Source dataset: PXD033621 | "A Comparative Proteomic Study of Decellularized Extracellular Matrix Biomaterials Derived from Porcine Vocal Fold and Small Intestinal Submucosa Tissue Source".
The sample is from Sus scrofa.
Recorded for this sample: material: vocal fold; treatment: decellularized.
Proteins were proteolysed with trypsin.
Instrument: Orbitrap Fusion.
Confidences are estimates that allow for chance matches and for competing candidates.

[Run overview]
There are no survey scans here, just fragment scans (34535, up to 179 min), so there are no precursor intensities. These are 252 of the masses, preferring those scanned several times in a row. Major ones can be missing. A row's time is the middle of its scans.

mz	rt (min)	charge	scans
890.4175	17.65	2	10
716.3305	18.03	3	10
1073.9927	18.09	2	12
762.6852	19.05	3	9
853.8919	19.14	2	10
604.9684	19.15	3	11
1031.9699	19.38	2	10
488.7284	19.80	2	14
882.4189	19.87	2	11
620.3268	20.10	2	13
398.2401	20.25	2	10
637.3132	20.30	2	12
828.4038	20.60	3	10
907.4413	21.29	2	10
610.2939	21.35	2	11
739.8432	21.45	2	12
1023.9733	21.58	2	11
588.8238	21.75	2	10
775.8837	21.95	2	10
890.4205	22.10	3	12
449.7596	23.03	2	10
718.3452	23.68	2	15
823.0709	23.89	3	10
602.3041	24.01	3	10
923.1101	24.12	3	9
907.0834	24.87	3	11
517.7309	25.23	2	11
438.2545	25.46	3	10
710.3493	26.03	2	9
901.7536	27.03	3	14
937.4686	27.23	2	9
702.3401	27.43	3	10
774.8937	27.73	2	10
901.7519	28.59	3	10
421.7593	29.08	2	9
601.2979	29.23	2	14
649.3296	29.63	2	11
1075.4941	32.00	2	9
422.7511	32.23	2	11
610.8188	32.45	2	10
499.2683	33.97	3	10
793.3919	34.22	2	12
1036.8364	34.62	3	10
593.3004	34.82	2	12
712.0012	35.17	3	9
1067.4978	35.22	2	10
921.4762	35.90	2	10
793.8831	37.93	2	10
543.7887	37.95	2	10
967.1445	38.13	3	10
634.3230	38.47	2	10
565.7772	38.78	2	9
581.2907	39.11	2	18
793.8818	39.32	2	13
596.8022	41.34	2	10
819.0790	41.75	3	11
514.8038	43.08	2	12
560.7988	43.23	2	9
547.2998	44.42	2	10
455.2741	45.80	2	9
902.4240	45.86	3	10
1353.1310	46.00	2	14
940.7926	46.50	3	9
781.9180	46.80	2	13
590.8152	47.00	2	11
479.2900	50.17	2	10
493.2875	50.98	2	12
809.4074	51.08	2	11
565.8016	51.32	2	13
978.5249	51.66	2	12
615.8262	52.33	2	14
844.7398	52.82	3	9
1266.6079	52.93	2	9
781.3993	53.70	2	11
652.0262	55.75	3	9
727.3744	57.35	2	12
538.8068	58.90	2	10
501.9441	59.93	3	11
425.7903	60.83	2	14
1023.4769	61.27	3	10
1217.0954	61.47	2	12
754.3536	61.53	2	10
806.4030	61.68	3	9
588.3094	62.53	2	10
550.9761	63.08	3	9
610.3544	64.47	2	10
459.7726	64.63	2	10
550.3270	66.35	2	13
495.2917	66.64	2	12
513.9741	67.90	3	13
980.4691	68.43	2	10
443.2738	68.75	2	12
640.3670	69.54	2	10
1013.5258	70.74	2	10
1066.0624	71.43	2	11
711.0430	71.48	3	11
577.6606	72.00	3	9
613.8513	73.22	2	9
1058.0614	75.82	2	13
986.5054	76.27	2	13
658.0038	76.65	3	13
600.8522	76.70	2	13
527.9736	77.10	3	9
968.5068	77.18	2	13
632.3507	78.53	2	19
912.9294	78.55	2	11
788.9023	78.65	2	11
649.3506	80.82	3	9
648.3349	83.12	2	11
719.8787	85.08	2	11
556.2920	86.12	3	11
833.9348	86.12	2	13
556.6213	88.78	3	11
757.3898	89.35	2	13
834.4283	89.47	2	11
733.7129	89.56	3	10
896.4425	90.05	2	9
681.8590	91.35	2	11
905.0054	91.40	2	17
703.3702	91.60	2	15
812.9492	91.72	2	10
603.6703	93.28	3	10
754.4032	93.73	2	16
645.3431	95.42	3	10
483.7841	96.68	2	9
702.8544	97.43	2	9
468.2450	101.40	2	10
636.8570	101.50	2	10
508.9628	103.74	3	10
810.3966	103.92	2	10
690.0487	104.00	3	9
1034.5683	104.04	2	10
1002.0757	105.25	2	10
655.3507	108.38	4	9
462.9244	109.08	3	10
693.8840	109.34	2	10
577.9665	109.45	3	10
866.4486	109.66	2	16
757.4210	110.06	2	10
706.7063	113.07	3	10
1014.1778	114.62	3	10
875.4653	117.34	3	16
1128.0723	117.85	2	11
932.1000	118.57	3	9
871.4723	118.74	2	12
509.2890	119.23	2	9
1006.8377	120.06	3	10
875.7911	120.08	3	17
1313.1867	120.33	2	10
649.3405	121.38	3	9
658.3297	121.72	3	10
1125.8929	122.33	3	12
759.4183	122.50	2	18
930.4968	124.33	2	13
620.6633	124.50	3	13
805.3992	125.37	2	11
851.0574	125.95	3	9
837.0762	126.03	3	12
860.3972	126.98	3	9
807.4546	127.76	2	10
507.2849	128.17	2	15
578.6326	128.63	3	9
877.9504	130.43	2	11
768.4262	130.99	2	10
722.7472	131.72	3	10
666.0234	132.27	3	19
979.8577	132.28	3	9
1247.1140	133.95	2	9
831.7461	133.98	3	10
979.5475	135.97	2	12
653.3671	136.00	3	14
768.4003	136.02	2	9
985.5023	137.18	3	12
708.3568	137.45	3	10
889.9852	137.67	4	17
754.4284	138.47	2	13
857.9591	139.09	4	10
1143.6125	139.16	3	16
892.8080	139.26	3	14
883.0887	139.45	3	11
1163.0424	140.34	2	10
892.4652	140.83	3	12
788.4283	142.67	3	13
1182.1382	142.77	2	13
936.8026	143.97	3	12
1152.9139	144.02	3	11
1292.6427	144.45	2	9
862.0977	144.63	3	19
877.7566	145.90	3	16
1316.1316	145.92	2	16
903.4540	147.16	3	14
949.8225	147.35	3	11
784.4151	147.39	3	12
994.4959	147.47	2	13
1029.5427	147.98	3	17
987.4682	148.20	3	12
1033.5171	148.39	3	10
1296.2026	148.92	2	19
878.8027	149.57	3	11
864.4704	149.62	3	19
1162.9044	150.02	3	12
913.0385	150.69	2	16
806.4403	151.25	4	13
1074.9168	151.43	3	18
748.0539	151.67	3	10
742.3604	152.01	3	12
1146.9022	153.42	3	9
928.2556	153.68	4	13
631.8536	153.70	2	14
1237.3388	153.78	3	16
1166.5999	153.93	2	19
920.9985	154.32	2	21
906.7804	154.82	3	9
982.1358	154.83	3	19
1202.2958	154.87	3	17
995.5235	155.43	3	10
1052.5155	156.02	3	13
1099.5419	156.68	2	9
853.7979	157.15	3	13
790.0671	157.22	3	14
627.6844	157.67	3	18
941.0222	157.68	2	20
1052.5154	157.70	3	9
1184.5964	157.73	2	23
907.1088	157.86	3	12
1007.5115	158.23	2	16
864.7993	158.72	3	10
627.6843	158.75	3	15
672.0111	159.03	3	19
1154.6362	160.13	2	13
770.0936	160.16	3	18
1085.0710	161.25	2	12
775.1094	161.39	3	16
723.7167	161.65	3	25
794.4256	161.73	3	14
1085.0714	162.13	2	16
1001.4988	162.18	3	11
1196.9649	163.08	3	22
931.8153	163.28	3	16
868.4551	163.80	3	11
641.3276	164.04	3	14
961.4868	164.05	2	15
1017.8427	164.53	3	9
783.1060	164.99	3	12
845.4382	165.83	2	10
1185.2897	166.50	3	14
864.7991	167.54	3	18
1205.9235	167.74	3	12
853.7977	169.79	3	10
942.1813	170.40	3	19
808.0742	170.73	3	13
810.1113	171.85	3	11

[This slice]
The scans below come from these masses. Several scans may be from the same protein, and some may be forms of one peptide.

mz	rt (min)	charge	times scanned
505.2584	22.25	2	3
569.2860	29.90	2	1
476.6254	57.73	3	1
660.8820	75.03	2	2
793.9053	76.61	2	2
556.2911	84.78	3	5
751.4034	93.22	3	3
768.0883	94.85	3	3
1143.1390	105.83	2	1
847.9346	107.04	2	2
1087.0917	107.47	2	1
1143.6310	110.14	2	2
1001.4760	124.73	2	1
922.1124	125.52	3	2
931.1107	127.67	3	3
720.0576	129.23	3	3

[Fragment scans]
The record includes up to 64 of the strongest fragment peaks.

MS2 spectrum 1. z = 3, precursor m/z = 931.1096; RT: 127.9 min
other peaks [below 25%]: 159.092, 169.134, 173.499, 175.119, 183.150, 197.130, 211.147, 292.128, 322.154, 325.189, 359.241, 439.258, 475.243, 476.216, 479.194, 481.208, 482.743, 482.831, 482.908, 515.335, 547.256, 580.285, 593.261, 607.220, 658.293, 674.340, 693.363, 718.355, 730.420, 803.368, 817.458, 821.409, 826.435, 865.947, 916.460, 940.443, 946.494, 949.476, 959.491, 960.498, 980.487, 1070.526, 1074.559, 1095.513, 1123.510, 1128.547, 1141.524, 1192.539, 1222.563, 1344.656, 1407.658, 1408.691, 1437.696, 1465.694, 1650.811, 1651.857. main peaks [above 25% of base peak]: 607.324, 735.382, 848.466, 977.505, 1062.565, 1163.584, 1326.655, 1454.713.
Peaks accounted for: {"y(1) +R": 175.119, "y(5)": 607.324, "y(6) +Q": 735.382, "y(7) +I": 848.466, "y(8) +E": 977.505, "y(9) +W": 1163.584, "y(10) +Y": 1326.655, "y(11) +Q": 1454.713, "y(13) +PV": 1650.811, "b(6)": 593.261, "b(9) +SLF": 940.443, "b(11) +SN": 1141.524, "b(14) +PVQ": 1465.694, "y(6)-17": 718.355, "y(8)-18": 959.491, "y(8)-17": 960.498, "y(11)-17": 1437.696, "b(11)-18": 1123.510, "int PV-28": 169.134, "int PV": 197.130, "int QY": 292.128, "int PVQ": 325.189, "int YWE": 479.194, "Imm-W": 159.092}
Best match: AS(fo)YSGVSLFSNPVQYWEIQPSTFR
Reliability: 10%
Other possibilities: ASYS(fo)GVSLFSNPVQYWEIQPSTFR (10%); ASYSGVS(fo)LFSNPVQYWEIQPSTFR (5%); (fo)-ASYSGVSLFSNPVQYWEIQPSTFR (5%)

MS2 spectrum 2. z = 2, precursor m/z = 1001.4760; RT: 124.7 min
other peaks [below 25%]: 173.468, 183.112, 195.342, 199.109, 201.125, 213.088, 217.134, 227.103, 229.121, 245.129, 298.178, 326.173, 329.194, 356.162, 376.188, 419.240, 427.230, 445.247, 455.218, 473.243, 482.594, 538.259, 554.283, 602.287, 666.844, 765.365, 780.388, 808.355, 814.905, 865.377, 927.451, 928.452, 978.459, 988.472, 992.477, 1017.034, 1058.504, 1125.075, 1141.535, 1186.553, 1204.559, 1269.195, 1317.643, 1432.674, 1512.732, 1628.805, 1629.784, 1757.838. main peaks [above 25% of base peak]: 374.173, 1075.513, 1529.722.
Peaks accounted for: {"y(3) +PFR": 419.240, "y(6) +PMC(cm)": 808.355, "y(7) +G": 865.377, "y(8) +L": 978.459, "y(9) +P": 1075.513, "y(9)^2": 538.259, "y(10) +E": 1204.559, "y(11) +L": 1317.643, "y(12) +D": 1432.674, "y(13) +P": 1529.722, "y(13)^2": 765.365, "y(14) +V": 1628.805, "y(14)^2": 814.905, "y(15) +E": 1757.838, "b(2) +FP": 245.129, "b(3) +E": 374.173, "b(4) +V": 473.243, "b(8)": 927.451, "y(10)-18": 1186.553, "b(3)-18": 356.162, "a(2)": 217.134, "a(4)": 445.247, "precursor-18^2": 992.477, "int PE-28": 199.109, "int EV-28": 201.125, "int PD": 213.088, "int PE": 227.103, "int EV": 229.121, "int PEV": 326.173, "int PDLE": 455.218, "b(8) 13C": 928.452}
Best match: FPEVPDLEPLGPMC(cm)PFR
Reliability: 99%

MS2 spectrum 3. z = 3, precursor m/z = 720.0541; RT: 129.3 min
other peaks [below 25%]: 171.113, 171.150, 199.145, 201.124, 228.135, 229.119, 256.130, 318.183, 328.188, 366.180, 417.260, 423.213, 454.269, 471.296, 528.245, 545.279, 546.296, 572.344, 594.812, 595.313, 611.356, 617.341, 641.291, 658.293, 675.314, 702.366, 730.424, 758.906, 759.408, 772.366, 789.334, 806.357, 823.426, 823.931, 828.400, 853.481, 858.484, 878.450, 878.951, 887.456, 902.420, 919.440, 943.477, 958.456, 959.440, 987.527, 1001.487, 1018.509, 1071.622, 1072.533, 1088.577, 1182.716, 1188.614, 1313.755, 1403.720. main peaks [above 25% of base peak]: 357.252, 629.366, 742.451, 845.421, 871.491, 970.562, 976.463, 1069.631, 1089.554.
Peaks accounted for: {"y(3) +PLK": 357.252, "y(4) +N": 471.296, "y(5) +T": 572.344, "y(6) +G": 629.366, "y(7) +L": 742.451, "y(8) +E": 871.491, "y(9) +V": 970.562, "y(10) +V": 1069.631, "y(11) +I": 1182.716, "y(12) +M": 1313.755, "b(2) +AV": 171.113, "b(3) +F": 318.183, "b(8)": 845.421, "b(9) +M": 976.463, "b(10) +I": 1089.554, "b(11) +V": 1188.614, "y(4)-17": 454.269, "y(6)-18": 611.356, "y(8)-18": 853.481, "b(8)-17": 828.400, "b(9)-18": 958.456, "b(9)-17": 959.440, "int VV-28": 171.150, "int VV": 199.145, "int VE-28": 201.124, "int LN": 228.135, "int VE": 229.119, "int VVE": 328.188}
Best match: AVFN(deam)GLNQMIVVELGTNPLK
Reliability: 85%
Other possibilities: AVFNGLN(deam)QMIVVELGTNPLK (5%)

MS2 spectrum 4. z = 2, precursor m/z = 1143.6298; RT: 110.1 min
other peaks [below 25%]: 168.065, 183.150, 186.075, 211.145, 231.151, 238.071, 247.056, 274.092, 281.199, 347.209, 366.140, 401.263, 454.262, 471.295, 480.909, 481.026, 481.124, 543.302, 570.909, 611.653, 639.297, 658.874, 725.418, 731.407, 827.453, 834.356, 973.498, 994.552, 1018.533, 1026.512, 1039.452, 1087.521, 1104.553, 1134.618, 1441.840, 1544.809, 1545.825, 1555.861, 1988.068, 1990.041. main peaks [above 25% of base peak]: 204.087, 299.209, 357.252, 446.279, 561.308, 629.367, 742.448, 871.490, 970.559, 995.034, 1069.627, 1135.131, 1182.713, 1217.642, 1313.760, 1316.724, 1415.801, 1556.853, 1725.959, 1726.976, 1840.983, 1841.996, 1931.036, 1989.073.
Against scan 3, this peptide measures about 128.10 Da heavier. Shared peaks include scan 3's y(4), y(6), y(7), y(8), y(9), y(10), y(11) and y(12). Shifted by that mass: scan 3's b(2) to 299.209 (b(3) here), b(3) to 446.279 (b(4) here), b(9) to 1104.553 (b(10) here), b(10) to 1217.642 (b(11) here), b(11) to 1316.724 (b(12) here).
Peaks accounted for: {"y(3) +PLK": 357.252, "y(4) +N": 471.295, "y(6) +GT": 629.367, "y(7) +L": 742.448, "y(8) +E": 871.490, "y(9) +V": 970.559, "y(10) +V": 1069.627, "y(11) +I": 1182.713, "y(12) +M": 1313.760, "y(14) +NQ": 1555.861, "y(16) +GL": 1725.959, "y(17) +N(deam)": 1840.983, "y(18) +F": 1988.068, "b(3) +KAV": 299.209, "b(4) +F": 446.279, "b(5) +N(deam)": 561.308, "b(7) +GL": 731.407, "b(9) +NQ": 973.498, "b(10) +M": 1104.553, "b(11) +I": 1217.642, "b(12) +V": 1316.724, "b(14) +VE": 1544.809, "y(4)-17": 454.262, "y(7)-17": 725.418, "b(3)-18": 281.199, "b(5)-18": 543.302, "b(8)-18": 827.453, "b(10)-17": 1087.521, "precursor-18^2": 1134.618, "precursor-17^2": 1135.131, "int PL-28": 183.150, "int PL": 211.145, "b(14) 13C": 1545.825, "y(14) 13C": 1556.853, "y(16) 13C": 1726.976, "y(17) 13C": 1841.996, "y(18) 13C": 1989.073}
Best match: KAVFN(deam)GLNQMIVVELGTNPLK
Reliability: 99%

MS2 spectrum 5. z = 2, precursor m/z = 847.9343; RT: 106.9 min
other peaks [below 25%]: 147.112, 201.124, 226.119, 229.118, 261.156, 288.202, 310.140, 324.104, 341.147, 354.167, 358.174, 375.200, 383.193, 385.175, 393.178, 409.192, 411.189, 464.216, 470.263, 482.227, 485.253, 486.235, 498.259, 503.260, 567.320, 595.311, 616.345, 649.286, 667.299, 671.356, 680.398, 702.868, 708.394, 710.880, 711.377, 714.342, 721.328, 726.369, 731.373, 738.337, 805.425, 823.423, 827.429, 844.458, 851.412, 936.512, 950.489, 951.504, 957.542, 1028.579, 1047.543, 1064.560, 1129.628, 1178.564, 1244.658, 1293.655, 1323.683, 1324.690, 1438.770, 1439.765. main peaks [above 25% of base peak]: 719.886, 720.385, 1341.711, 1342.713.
Peaks accounted for: {"y(1) +K": 147.112, "y(2) +N": 261.156, "y(3) +N": 375.200, "y(4) +Q": 503.260, "y(5) +L": 616.345, "y(6) +D": 731.373, "y(7) +L": 844.458, "y(8) +L": 957.542, "y(9) +A": 1028.579, "y(10) +T": 1129.628, "y(11) +D": 1244.658, "y(12) +P": 1341.711, "y(12)^2": 671.356, "y(13) +P": 1438.770, "y(13)^2": 719.886, "b(3) +(fo)-DLP": 354.167, "b(6) +PDT": 667.299, "b(7) +A": 738.337, "b(8) +L": 851.412, "y(3)-17": 358.174, "y(4)-18": 485.253, "y(4)-17": 486.235, "y(6)-17": 714.342, "y(7)-17": 827.429, "y(12)-17": 1324.690, "y(13)-18^2": 710.880, "y(13)-17^2": 711.377, "b(6)-18": 649.286, "a(2)": 229.118, "a(8)": 823.423, "int PPD": 310.140, "int PDTA": 385.175, "int PPDT": 411.189, "int LDLQ": 470.263, "int PPDTA": 482.227, "int PDTAL": 498.259, "int PPDTAL": 595.311, "y(13)^2 13C": 720.385, "y(12) 13C": 1342.713, "y(13) 13C": 1439.765}
Best match: (fo)-DLPPDTALLDLQNNK
Reliability: 90%

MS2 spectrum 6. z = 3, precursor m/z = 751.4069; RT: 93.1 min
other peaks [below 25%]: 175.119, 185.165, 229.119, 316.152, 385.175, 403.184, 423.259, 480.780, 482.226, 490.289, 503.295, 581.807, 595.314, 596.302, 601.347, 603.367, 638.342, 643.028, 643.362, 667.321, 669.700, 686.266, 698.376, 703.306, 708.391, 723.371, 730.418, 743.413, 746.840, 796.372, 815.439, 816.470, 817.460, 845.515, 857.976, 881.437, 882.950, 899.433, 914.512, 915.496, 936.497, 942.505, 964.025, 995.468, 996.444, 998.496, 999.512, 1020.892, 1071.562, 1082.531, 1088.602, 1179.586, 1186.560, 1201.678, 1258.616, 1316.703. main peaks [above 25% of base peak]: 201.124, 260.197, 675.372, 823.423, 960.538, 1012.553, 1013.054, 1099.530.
Peaks accounted for: {"y(2) +IK": 260.197, "y(4) +TE": 490.289, "y(5) +I": 603.367, "y(7) +NK": 845.515, "y(7)^2": 423.259, "y(8) +N(deam)": 960.538, "y(8)^2": 480.780, "y(9) +Q": 1088.602, "y(10) +L": 1201.678, "y(10)^2": 601.347, "y(11) +D": 1316.703, "y(15)^2": 857.976, "y(16)^2 +D": 915.496, "y(17)^2 +P": 964.025, "y(18)^2 +P": 1012.553, "y(18)^3": 675.372, "b(2) +DL": 229.119, "b(8)": 823.423, "b(9) +L": 936.497, "y(9)-17": 1071.562, "a(2)": 201.124, "int PDTA": 385.175, "int PPDTA": 482.226, "int PPDTAL": 595.314, "y(18)^2 13C": 1013.054}
Best match: DLPPDTALLDLQN(deam)NKITEIK
Reliability: 98%

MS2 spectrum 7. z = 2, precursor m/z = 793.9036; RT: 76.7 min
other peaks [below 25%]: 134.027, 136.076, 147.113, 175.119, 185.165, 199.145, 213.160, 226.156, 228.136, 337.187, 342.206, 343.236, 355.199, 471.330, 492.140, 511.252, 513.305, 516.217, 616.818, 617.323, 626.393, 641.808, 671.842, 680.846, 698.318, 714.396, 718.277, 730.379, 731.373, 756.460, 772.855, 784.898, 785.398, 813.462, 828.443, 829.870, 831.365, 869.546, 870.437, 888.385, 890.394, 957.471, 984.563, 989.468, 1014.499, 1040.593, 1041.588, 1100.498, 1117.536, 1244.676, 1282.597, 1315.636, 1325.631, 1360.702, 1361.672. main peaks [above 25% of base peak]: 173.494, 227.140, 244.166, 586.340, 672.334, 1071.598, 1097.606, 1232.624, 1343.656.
Peaks accounted for: {"y(1) +K": 147.113, "y(2) +P": 244.166, "y(3) +V": 343.236, "y(4) +K": 471.330, "y(7) +GLD": 756.460, "y(8) +L": 869.546, "y(9) +D": 984.563, "y(10) +S": 1071.598, "y(11) +C(cm)": 1232.624, "y(11)^2": 616.818, "y(12) +Q": 1360.702, "y(12)^2": 680.846, "y(13)^2 +V": 730.379, "b(2) +(fo)-VV": 227.140, "b(3) +Q": 355.199, "b(4) +C(cm)": 516.217, "b(6) +SD": 718.277, "b(7) +L": 831.365, "b(8) +G": 888.385, "b(12)": 1343.656, "b(12)^2": 672.334, "y(2)-18": 226.156, "y(12)-18^2": 671.842, "b(3)-18": 337.187, "b(12)-18": 1325.631, "a(2)": 199.145, "precursor-18^2": 784.898, "precursor-17^2": 785.398, "int VQ": 228.136, "int QC(cm)SD": 492.140, "y(11)^2 13C": 617.323}
Best match: (fo)-VVQC(cm)SDLGLDKVPK
Reliability: 85%

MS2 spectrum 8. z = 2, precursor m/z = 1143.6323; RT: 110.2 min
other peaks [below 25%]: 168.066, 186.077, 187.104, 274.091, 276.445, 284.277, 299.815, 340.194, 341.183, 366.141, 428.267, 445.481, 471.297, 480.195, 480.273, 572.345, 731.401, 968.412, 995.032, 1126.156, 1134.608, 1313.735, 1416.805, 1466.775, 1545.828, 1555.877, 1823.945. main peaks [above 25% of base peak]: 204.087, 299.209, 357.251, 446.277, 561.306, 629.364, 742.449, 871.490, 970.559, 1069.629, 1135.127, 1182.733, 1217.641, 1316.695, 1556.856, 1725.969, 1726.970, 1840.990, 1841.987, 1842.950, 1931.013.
Same precursor as scan 4 and at about the same time. Recurring here: scan 4's y(6), y(7), y(8), y(9), y(10), y(14), y(16) and y(17).
Peaks accounted for: {"y(3) +PLK": 357.251, "y(4) +N": 471.297, "y(5) +T": 572.345, "y(6) +G": 629.364, "y(7) +L": 742.449, "y(8) +E": 871.490, "y(9) +V": 970.559, "y(10) +V": 1069.629, "y(14)": 1555.877, "y(16) +GL": 1725.969, "y(17) +N(deam)": 1840.990, "b(3) +KAV": 299.209, "b(4) +F": 446.277, "b(5) +N(deam)": 561.306, "b(7) +GL": 731.401, "b(11)": 1217.641, "b(12) +V": 1316.695, "y(17)-17": 1823.945, "b(4)-18": 428.267, "precursor-17^2": 1135.127, "y(16) 13C": 1726.970, "y(17) 13C": 1841.987}
Best match: KAVFN(deam)GLNQMIVVELGTNPLK
Reliability: 99%

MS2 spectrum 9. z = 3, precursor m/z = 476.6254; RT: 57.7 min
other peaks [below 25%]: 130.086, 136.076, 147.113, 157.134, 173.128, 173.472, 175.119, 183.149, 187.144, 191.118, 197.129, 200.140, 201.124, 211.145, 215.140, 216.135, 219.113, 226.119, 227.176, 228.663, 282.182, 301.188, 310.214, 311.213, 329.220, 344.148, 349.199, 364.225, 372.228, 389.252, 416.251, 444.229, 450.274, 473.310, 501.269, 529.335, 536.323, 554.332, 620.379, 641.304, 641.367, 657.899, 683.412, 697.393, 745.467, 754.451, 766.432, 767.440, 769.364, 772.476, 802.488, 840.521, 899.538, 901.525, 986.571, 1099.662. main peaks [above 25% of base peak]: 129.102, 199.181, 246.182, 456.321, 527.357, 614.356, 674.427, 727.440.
Peaks accounted for: {"y(1) +K": 147.113, "y(2) +V": 246.182, "y(4) +PL": 456.321, "y(4)^2": 228.663, "y(5) +A": 527.357, "y(6) +F": 674.427, "y(7) +A": 745.467, "y(8) +G": 802.488, "y(9) +P": 899.538, "y(9)^2": 450.274, "y(10) +S": 986.571, "y(11) +I": 1099.662, "y(13)^2 +SK": 657.899, "b(2) +IS": 201.124, "b(3) +K": 329.220, "b(5) +IS": 529.335, "b(7) +PG": 683.412, "b(8) +A": 754.451, "b(9) +F": 901.525, "y(1)-18": 129.102, "y(1)-17": 130.086, "b(3)-18": 311.213, "a(2)": 173.128, "int PGA": 226.119, "int APL": 282.182, "int PLV": 310.214, "int SKIS": 416.251, "int PGAFA": 444.229}
Best match: ISKISPGAFAPLVK
Reliability: 99%

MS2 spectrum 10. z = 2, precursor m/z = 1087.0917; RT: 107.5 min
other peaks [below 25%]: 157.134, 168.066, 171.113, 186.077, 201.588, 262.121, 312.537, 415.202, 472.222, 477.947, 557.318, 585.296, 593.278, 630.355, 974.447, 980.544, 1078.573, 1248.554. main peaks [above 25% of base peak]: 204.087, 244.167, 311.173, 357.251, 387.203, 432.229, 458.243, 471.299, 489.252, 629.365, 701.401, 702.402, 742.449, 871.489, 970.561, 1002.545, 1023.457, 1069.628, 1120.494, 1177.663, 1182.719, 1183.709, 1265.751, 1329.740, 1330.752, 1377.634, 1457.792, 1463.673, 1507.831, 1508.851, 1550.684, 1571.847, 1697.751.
Against scan 3, the neutral mass is about 15.03 Da heavier. Recurring here: that scan's y(3), y(4), y(6), y(7), y(8), y(9), y(10) and y(11).
Peaks accounted for: {"y(3) +PLK": 357.251, "y(4) +N": 471.299, "y(6) +GT": 629.365, "y(7) +L": 742.449, "y(8) +E": 871.489, "y(9) +V": 970.561, "y(10) +V": 1069.628, "y(11) +I": 1182.719, "y(12) +M(ox)": 1329.740, "y(13) +Q": 1457.792, "y(14) +N": 1571.847, "b(2) +AV": 171.113, "b(4) +FN": 432.229, "b(5) +G": 489.252, "y(12)-64": 1265.751, "b(4)-17": 415.202, "b(5)-17": 472.222, "b(6)-17": 585.296, "b(9)-17": 974.447, "precursor-17^2": 1078.573, "int FN": 262.121, "y(12) 13C": 1330.752}
Best match: AVFNGLNQM(ox)IVVELGTNPLK
Reliability: 99%

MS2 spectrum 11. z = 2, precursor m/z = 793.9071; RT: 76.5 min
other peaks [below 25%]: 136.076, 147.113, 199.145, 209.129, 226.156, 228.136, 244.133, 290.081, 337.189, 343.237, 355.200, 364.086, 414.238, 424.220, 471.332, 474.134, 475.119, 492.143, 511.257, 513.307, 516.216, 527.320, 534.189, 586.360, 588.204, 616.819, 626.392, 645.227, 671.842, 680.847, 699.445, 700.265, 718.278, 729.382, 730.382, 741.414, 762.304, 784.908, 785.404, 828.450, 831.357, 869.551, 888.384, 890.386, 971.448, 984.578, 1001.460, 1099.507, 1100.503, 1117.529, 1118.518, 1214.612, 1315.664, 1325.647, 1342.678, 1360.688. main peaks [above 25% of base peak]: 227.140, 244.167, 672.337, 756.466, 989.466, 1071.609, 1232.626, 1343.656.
The same precursor as scan 7 and at about the same time. The peaks in common include scan 7's y(8), y(9), y(10), y(11), y(11)^2, y(12), y(12)^2 and y(13)^2.
Peaks accounted for: {"y(1) +K": 147.113, "y(2) +P": 244.167, "y(3) +V": 343.237, "y(4) +K": 471.332, "y(5) +D": 586.360, "y(6) +L": 699.445, "y(7) +G": 756.466, "y(8) +L": 869.551, "y(9) +D": 984.578, "y(10) +S": 1071.609, "y(11) +C(cm)": 1232.626, "y(11)^2": 616.819, "y(12) +Q": 1360.688, "y(12)^2": 680.847, "y(13)^2 +V": 730.382, "b(2) +(fo)-VV": 227.140, "b(3) +Q": 355.200, "b(4) +C(cm)": 516.216, "b(6) +SD": 718.278, "b(7) +L": 831.357, "b(8) +G": 888.384, "b(9) +L": 1001.460, "b(12) +DKV": 1343.656, "b(12)^2": 672.337, "y(2)-18": 226.156, "y(11)-18": 1214.612, "y(12)-18": 1342.678, "y(12)-18^2": 671.842, "b(2)-18": 209.129, "b(3)-18": 337.189, "b(6)-18": 700.265, "b(12)-18": 1325.647, "a(2)": 199.145, "a(12)": 1315.664, "precursor-18^2": 784.908, "precursor-17^2": 785.404, "int VQ": 228.136, "int DK": 244.133, "int QC(cm)": 290.081, "int C(cm)SD": 364.086, "int GLDK": 414.238, "int QC(cm)SD": 492.143}
Best match: (fo)-VVQC(cm)SDLGLDKVPK
Reliability: 85%

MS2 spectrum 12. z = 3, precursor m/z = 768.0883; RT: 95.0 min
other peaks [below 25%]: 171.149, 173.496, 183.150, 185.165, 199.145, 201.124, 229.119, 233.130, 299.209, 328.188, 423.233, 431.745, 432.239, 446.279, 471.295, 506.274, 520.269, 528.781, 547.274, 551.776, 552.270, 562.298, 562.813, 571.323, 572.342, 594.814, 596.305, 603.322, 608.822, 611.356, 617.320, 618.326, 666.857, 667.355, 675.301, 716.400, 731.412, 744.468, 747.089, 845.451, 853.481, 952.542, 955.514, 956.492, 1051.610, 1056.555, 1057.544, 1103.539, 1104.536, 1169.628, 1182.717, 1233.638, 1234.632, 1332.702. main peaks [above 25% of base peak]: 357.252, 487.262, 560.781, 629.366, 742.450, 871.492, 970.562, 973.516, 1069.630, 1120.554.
Relative to scan 8, the neutral mass is about 15.99 Da heavier. The peaks in common include that scan's y(3), y(4), y(5), y(6), y(7), y(8), y(9) and y(10). Moved by the same mass: scan 8's b(11) to 1233.638, b(12) to 1332.702.
Peaks accounted for: {"y(3) +PLK": 357.252, "y(4) +N": 471.295, "y(5) +T": 572.342, "y(6) +G": 629.366, "y(7) +L": 742.450, "y(8) +E": 871.492, "y(9) +V": 970.562, "y(10) +V": 1069.630, "y(11) +I": 1182.717, "b(3) +KAV": 299.209, "b(4) +F": 446.279, "b(6) +N(deam)G": 618.326, "b(7) +L": 731.412, "b(8) +N": 845.451, "b(8)^2": 423.233, "b(9) +Q": 973.516, "b(9)^2": 487.262, "b(10) +M(ox)": 1120.554, "b(10)^2": 560.781, "b(11) +I": 1233.638, "b(11)^2": 617.320, "b(12) +V": 1332.702, "b(12)^2": 666.857, "y(6)-18": 611.356, "y(8)-18": 853.481, "b(9)-18": 955.514, "b(9)-17": 956.492, "b(10)-64": 1056.555, "b(10)-18^2": 551.776, "b(10)-17^2": 552.270, "int VV-28": 171.149, "int VV": 199.145, "int VE-28": 201.124, "int VE": 229.119, "int VVE": 328.188, "b(12)^2 13C": 667.355, "b(11) 13C": 1234.632}
Best match: KAVFN(deam)GLNQM(ox)IVVELGTNPLK
Reliability: 95%

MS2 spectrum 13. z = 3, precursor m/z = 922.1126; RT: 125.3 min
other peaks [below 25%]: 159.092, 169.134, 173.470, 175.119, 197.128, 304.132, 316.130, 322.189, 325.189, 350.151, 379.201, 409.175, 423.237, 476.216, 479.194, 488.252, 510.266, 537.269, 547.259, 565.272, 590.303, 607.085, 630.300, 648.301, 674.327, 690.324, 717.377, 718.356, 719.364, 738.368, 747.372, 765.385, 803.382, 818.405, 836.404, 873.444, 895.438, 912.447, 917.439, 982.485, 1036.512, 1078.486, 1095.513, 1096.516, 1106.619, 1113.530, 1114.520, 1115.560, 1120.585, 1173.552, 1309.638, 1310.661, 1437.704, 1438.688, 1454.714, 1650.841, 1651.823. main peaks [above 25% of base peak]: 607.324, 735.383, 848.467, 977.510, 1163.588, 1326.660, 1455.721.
Peaks accounted for: {"y(1) +R": 175.119, "y(2) +F": 322.189, "y(3) +T": 423.237, "y(4) +S": 510.266, "y(5) +P": 607.324, "y(6) +Q": 735.383, "y(7) +I": 848.467, "y(8) +E": 977.510, "y(9) +W": 1163.588, "y(10) +Y": 1326.660, "y(11) +Q": 1454.714, "y(13) +PV": 1650.841, "b(4)": 409.175, "b(6) +GV": 565.272, "b(8) +SL": 765.385, "b(9) +F": 912.447, "b(11) +SN(deam)": 1114.520, "b(14) +PVQ": 1438.688, "y(5)-17": 590.303, "y(6)-18": 717.377, "y(6)-17": 718.356, "y(10)-17": 1309.638, "y(11)-17": 1437.704, "b(3)-18": 304.132, "b(6)-18": 547.259, "b(8)-18": 747.372, "b(11)-18": 1096.516, "a(6)": 537.269, "int PV-28": 169.134, "int PV": 197.128, "int WE": 316.130, "int PVQ": 325.189, "int YW": 350.151, "int YWE": 479.194, "int PVQY": 488.252, "int PVQYWE": 803.382, "Imm-W": 159.092, "y(11) 13C": 1455.721}
Best match: ASYSGVSLFSN(deam)PVQYWEIQPSTFR
Reliability: 35%
Other possibilities: ASYSGVSLFSNPVQYWEIQPSTFR with an M+1 precursor (30%); ASYSGVSLFSNPVQ(deam)YWEIQPSTFR (20%)

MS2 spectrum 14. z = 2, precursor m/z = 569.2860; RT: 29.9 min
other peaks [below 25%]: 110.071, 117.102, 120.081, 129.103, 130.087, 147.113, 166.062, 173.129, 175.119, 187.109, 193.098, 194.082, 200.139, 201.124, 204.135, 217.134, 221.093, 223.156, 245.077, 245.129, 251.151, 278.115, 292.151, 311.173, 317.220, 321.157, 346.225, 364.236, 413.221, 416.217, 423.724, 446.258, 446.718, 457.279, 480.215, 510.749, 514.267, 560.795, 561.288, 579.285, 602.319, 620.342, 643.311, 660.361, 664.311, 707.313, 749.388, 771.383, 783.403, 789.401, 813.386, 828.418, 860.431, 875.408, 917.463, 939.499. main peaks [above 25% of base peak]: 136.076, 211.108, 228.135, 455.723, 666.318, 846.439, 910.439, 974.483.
Peaks accounted for: {"y(1) +K": 147.113, "y(2) +G": 204.135, "y(4) +M(ox)E": 480.215, "y(5) +V": 579.285, "y(6) +S": 666.318, "y(7) +F": 813.386, "y(8) +P": 910.439, "y(8)^2": 455.723, "b(2) +VQ": 228.135, "y(1)-18": 129.103, "y(1)-17": 130.087, "y(2)-17": 187.109, "y(4)-64": 416.217, "y(6)-64": 602.319, "y(7)-64": 749.388, "y(8)-64": 846.439, "y(8)-64^2": 423.724, "y(8)-18^2": 446.718, "y(9)-18^2": 510.749, "b(2)-17": 211.108, "a(2)": 200.139, "int PFSVM(ox)E": 707.313, "Imm-F": 120.081}
Best match: VQPFSVM(ox)EGK
Reliability: 99%
Probable co-eluting peptide: YGGAEVDELGK/2 at m/z 569.27, with b(2) 221.093, b(3) 278.115, y(3) 317.220, y(5) 561.288, y(6) 660.361, y(7) 789.401, y(9) 917.463, y(10) 974.483

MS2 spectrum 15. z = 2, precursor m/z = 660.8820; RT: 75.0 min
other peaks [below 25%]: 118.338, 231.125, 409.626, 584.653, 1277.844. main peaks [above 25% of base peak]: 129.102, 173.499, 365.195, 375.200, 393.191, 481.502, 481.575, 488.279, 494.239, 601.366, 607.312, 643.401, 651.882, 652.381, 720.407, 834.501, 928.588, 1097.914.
Peaks accounted for: {"y(3) +NNK": 375.200, "y(4) +I": 488.279, "y(5) +L": 601.366, "y(8) +TLI": 928.588, "b(3) +(fo)-NLH": 393.191, "b(4) +T": 494.239, "b(5) +L": 607.312, "b(6) +I": 720.407, "y(1)-18": 129.102, "a(3)": 365.195, "precursor-18^2": 651.882, "precursor-17^2": 652.381}
Best match: (fo)-NLHTLILINNK
Reliability: 65%

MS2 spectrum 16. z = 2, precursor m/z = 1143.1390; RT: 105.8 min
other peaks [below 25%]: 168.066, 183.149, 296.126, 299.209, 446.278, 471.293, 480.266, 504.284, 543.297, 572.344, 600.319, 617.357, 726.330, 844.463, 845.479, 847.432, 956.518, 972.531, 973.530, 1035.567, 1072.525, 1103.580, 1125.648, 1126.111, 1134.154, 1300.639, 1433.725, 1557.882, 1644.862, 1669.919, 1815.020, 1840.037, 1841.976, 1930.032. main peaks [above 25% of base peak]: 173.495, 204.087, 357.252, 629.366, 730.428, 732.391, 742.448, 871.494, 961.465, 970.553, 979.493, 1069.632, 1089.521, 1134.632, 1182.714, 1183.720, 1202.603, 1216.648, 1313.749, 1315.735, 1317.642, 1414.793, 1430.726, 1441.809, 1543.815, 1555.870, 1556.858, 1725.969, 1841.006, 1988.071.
Against scan 4, the neutral mass is about 0.98 Da lighter. The peaks in common include scan 4's y(7), y(8), y(9), y(10), y(11), y(12), y(14) and y(16). Moved by the same mass: scan 4's b(7) to 730.428, b(9) to 972.531, b(10) to 1103.580, b(11) to 1216.648, b(12) to 1315.735.
Peaks accounted for: {"y(3) +PLK": 357.252, "y(4) +N": 471.293, "y(5) +T": 572.344, "y(6) +G": 629.366, "y(7) +L": 742.448, "y(8) +E": 871.494, "y(9) +V": 970.553, "y(10) +V": 1069.632, "y(11) +I": 1182.714, "y(12) +M": 1313.749, "y(13) +Q": 1441.809, "y(14) +N": 1555.870, "y(16) +GL": 1725.969, "b(3) +KAV": 299.209, "b(4) +F": 446.278, "b(7) +NGL": 730.428, "b(8) +N": 844.463, "b(9) +Q": 972.531, "b(10) +M": 1103.580, "b(11) +I": 1216.648, "b(12) +V": 1315.735, "b(13) +V": 1414.793, "b(5)-17": 543.297, "b(6)-17": 600.319, "b(18)-17^2": 956.518, "precursor-17^2": 1134.632, "y(11) 13C": 1183.720}
Best match: KAVFNGLNQMIVVELGTNPLK
Reliability: 99%

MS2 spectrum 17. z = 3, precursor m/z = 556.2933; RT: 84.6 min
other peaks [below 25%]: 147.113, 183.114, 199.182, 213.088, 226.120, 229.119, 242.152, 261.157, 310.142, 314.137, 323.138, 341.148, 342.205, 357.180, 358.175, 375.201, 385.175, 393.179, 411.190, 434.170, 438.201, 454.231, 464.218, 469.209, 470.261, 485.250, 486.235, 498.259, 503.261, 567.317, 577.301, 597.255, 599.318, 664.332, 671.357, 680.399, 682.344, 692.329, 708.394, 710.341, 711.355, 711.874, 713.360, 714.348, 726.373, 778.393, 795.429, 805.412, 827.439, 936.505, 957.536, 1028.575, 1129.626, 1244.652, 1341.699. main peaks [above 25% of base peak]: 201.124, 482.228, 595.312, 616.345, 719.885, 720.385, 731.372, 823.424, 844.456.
Relative to scan 5, this peptide measures about 28.00 Da lighter. Shared peaks include that scan's y(7), y(8), y(9), y(10), y(11), y(12), y(12)^2 and y(13)^2. Moved by the same mass: that scan's b(7) to 710.341, b(8) to 823.424.
Peaks accounted for: {"y(1) +K": 147.113, "y(2) +N": 261.157, "y(3) +N": 375.201, "y(4) +Q": 503.261, "y(5) +L": 616.345, "y(6) +D": 731.372, "y(7) +L": 844.456, "y(8) +L": 957.536, "y(9) +A": 1028.575, "y(10) +T": 1129.626, "y(11) +D": 1244.652, "y(12) +P": 1341.699, "y(12)^2": 671.357, "y(13)^2 +P": 719.885, "b(2) +DL": 229.119, "b(7)": 710.341, "b(8) +L": 823.424, "b(9) +L": 936.505, "y(3)-17": 358.175, "y(4)-18": 485.250, "y(4)-17": 486.235, "y(5)-17": 599.318, "y(6)-18": 713.360, "y(6)-17": 714.348, "y(6)-18^2": 357.180, "b(7)-18": 692.329, "b(8)-18": 805.412, "a(2)": 201.124, "a(7)": 682.344, "a(8)": 795.429, "int PD": 213.088, "int LQ": 242.152, "int PPD": 310.142, "int PDT": 314.137, "int LLD": 342.205, "int PDTA": 385.175, "int PPDT": 411.190, "int LDLQ": 470.261, "int PPDTA": 482.228, "int PDTAL": 498.259, "int PPDTAL": 595.312, "y(13)^2 13C": 720.385}
Best match: DLPPDTALLDLQNNK
Reliability: 99%

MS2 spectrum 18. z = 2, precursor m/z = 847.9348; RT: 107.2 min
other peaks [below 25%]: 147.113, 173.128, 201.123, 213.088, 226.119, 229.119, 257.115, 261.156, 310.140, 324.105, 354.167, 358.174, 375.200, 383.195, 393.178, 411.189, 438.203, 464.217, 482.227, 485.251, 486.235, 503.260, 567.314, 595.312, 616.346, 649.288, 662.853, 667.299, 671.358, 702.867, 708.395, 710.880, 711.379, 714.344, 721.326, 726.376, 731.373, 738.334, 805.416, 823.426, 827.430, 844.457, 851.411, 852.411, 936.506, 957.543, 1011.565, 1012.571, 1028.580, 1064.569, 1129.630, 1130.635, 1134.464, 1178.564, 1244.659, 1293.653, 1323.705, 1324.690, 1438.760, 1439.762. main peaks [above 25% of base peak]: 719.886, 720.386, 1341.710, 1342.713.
The same precursor as scan 5 and at about the same time. The peaks in common include scan 5's y(8), y(9), y(10), y(11), y(12), y(12)^2, y(13) and y(13)^2.
Peaks accounted for: {"y(1) +K": 147.113, "y(2) +N": 261.156, "y(3) +N": 375.200, "y(4) +Q": 503.260, "y(5) +L": 616.346, "y(6) +D": 731.373, "y(7) +L": 844.457, "y(8) +L": 957.543, "y(9) +A": 1028.580, "y(10) +T": 1129.630, "y(11) +D": 1244.659, "y(12) +P": 1341.710, "y(12)^2": 671.358, "y(13) +P": 1438.760, "y(13)^2": 719.886, "b(2) +(fo)-DL": 257.115, "b(3) +P": 354.167, "b(6) +PDT": 667.299, "b(7) +A": 738.334, "b(8) +L": 851.411, "y(3)-17": 358.174, "y(4)-18": 485.251, "y(4)-17": 486.235, "y(6)-17": 714.344, "y(7)-17": 827.430, "y(12)-18": 1323.705, "y(12)-17": 1324.690, "y(12)-17^2": 662.853, "y(13)-18^2": 710.880, "y(13)-17^2": 711.379, "b(6)-18": 649.288, "a(2)": 229.119, "a(8)": 823.426, "int PD": 213.088, "int PPD": 310.140, "int PPDT": 411.189, "int PPDTA": 482.227, "int PPDTAL": 595.312, "y(13)^2 13C": 720.386, "y(10) 13C": 1130.635, "y(12) 13C": 1342.713, "y(13) 13C": 1439.762}
Best match: (fo)-DLPPDTALLDLQNNK
Reliability: 85%

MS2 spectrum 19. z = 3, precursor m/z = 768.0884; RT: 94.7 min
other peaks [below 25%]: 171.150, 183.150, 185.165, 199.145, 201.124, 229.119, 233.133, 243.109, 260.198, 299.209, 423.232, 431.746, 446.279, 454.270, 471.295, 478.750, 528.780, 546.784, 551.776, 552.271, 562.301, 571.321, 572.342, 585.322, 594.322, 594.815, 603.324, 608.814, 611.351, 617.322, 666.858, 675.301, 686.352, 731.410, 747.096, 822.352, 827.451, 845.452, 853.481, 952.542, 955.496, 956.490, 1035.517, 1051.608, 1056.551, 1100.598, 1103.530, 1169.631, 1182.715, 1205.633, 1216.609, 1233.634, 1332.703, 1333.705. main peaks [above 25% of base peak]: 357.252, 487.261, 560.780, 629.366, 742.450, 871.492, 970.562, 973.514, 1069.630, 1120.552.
Same precursor as scan 12 and at about the same time. Shared peaks include scan 12's y(4), y(5), y(6), y(7), y(8), y(9), y(10) and y(11).
Peaks accounted for: {"y(2) +LK": 260.198, "y(3) +P": 357.252, "y(4) +N": 471.295, "y(5) +T": 572.342, "y(6) +G": 629.366, "y(7) +L": 742.450, "y(8) +E": 871.492, "y(9) +V": 970.562, "y(10) +V": 1069.630, "y(11) +I": 1182.715, "b(3) +KAV": 299.209, "b(4) +F": 446.279, "b(7) +N(deam)GL": 731.410, "b(8) +N": 845.452, "b(8)^2": 423.232, "b(9) +Q": 973.514, "b(9)^2": 487.261, "b(10) +M(ox)": 1120.552, "b(10)^2": 560.780, "b(11) +I": 1233.634, "b(11)^2": 617.322, "b(12) +V": 1332.703, "b(12)^2": 666.858, "y(4)-17": 454.270, "y(6)-18": 611.351, "y(8)-18": 853.481, "b(8)-18": 827.451, "b(9)-18": 955.496, "b(9)-17": 956.490, "b(9)-17^2": 478.750, "b(10)-64": 1056.551, "b(10)-17": 1103.530, "b(10)-18^2": 551.776, "b(10)-17^2": 552.271, "b(11)-64": 1169.631, "b(11)-17": 1216.609, "b(11)-17^2": 608.814, "a(11)": 1205.633, "int VV-28": 171.150, "int VV": 199.145, "int VE-28": 201.124, "int VE": 229.119, "int NQ": 243.109, "b(12) 13C": 1333.705}
Best match: KAVFN(deam)GLNQM(ox)IVVELGTNPLK
Reliability: 95%

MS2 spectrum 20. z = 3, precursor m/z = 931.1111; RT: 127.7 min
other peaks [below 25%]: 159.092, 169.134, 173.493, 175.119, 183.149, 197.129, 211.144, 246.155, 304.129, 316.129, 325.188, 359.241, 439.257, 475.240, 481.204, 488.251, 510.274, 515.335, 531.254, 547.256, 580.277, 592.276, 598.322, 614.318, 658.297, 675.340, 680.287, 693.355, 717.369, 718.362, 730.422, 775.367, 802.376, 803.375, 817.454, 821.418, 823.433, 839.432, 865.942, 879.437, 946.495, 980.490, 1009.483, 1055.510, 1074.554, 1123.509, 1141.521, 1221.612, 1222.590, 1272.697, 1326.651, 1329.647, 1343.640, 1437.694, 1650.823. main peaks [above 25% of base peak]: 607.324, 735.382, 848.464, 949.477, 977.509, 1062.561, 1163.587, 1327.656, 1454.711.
Peaks accounted for: {"y(1) +R": 175.119, "y(4) +STF": 510.274, "y(5) +P": 607.324, "y(6) +Q": 735.382, "y(7) +I": 848.464, "y(8) +E": 977.509, "y(9) +W": 1163.587, "y(10) +Y": 1326.651, "y(11) +Q": 1454.711, "y(13) +PV": 1650.823, "b(7)": 680.287, "b(11)": 1141.521, "y(6)-18": 717.369, "y(6)-17": 718.362, "y(11)-17": 1437.694, "b(3)-18": 304.129, "b(6)-18": 547.256, "b(8)-18": 775.367, "b(11)-18": 1123.509, "int PV-28": 169.134, "int PV": 197.129, "int WE": 316.129, "int PVQ": 325.188, "int PVQY": 488.251, "int YWEI": 592.276, "int PVQYWE": 803.375, "Imm-W": 159.092, "y(10) 13C": 1327.656}
Best match: ASYSGVS(fo)LFSNPVQYWEIQPSTFR
Reliability: 65%
Other possibilities: ASYS(fo)GVSLFSNPVQYWEIQPSTFR (15%)

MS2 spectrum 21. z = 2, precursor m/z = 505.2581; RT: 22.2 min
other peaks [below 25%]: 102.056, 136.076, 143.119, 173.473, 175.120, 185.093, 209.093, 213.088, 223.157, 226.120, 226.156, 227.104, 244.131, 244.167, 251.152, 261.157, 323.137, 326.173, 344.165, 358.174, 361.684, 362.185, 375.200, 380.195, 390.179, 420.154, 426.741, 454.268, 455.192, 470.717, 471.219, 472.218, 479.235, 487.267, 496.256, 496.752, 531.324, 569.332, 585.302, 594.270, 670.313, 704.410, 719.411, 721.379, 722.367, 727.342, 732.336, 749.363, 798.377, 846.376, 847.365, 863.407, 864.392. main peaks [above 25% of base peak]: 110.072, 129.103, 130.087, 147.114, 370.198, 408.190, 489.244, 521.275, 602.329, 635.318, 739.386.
Peaks accounted for: {"y(1) +K": 147.114, "y(2) +N": 261.157, "y(3) +N": 375.200, "y(4) +N": 489.244, "y(5) +L": 602.329, "y(6) +H": 739.386, "y(6)^2": 370.198, "y(7)^2 +L": 426.741, "b(3) +(fo)-ELH": 408.190, "b(4) +L": 521.275, "b(5) +N": 635.318, "b(6) +N": 749.363, "b(7) +N": 863.407, "y(1)-18": 129.103, "y(1)-17": 130.087, "y(2)-17": 244.131, "y(3)-17": 358.174, "y(4)-17": 472.218, "y(5)-17": 585.302, "y(6)-17": 722.367, "y(6)-17^2": 361.684, "b(3)-18": 390.179, "b(6)-17": 732.336, "b(7)-17": 846.376, "a(3)": 380.195, "precursor-18^2": 496.256, "precursor-17^2": 496.752, "int LH-28": 223.157, "int LH": 251.152, "Imm-E": 102.056, "Imm-H": 110.072}
Best match: (fo)-ELHLNNNK
Reliability: 90%

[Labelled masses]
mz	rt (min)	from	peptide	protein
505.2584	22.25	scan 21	(fo)-ELHLNNNK	DCN
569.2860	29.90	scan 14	VQPFSVM(ox)EGK	LAMP2
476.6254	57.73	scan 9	ISKISPGAFAPLVK	DCN
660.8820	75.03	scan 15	(fo)-NLHTLILINNK (uncertain)	DCN, if the peptide is right
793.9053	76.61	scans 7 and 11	(fo)-VVQC(cm)SDLGLDKVPK	DCN
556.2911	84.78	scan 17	DLPPDTALLDLQNNK	DCN
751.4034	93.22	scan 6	DLPPDTALLDLQN(deam)NKITEIK	DCN
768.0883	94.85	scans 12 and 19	KAVFN(deam)GLNQM(ox)IVVELGTNPLK	DCN
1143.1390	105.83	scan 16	KAVFNGLNQMIVVELGTNPLK	DCN
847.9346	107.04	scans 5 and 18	(fo)-DLPPDTALLDLQNNK	DCN
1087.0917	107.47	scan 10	AVFNGLNQM(ox)IVVELGTNPLK	DCN
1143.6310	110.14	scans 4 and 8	KAVFN(deam)GLNQMIVVELGTNPLK	DCN
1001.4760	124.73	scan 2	FPEVPDLEPLGPMC(cm)PFR	a variant or close relative of DCN
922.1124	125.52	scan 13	ASYSGVSLFSN(deam)PVQYWEIQPSTFR (modification uncertain)	DCN
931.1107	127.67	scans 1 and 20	ASYSGVS(fo)LFSNPVQYWEIQPSTFR (uncertain)	DCN, if the peptide is right
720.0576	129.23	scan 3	AVFN(deam)GLNQMIVVELGTNPLK (site uncertain)	DCN

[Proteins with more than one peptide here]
- Scans 2, 3, 4, 5, 6, 7, 8, 9, 10, 11, 12, 13, 16, 17, 18, 19 and 21: 9 peptides of Decorin (DCN, Q9XSD9) or of its close relatives. Scans 1, 15 and 20 may belong here too.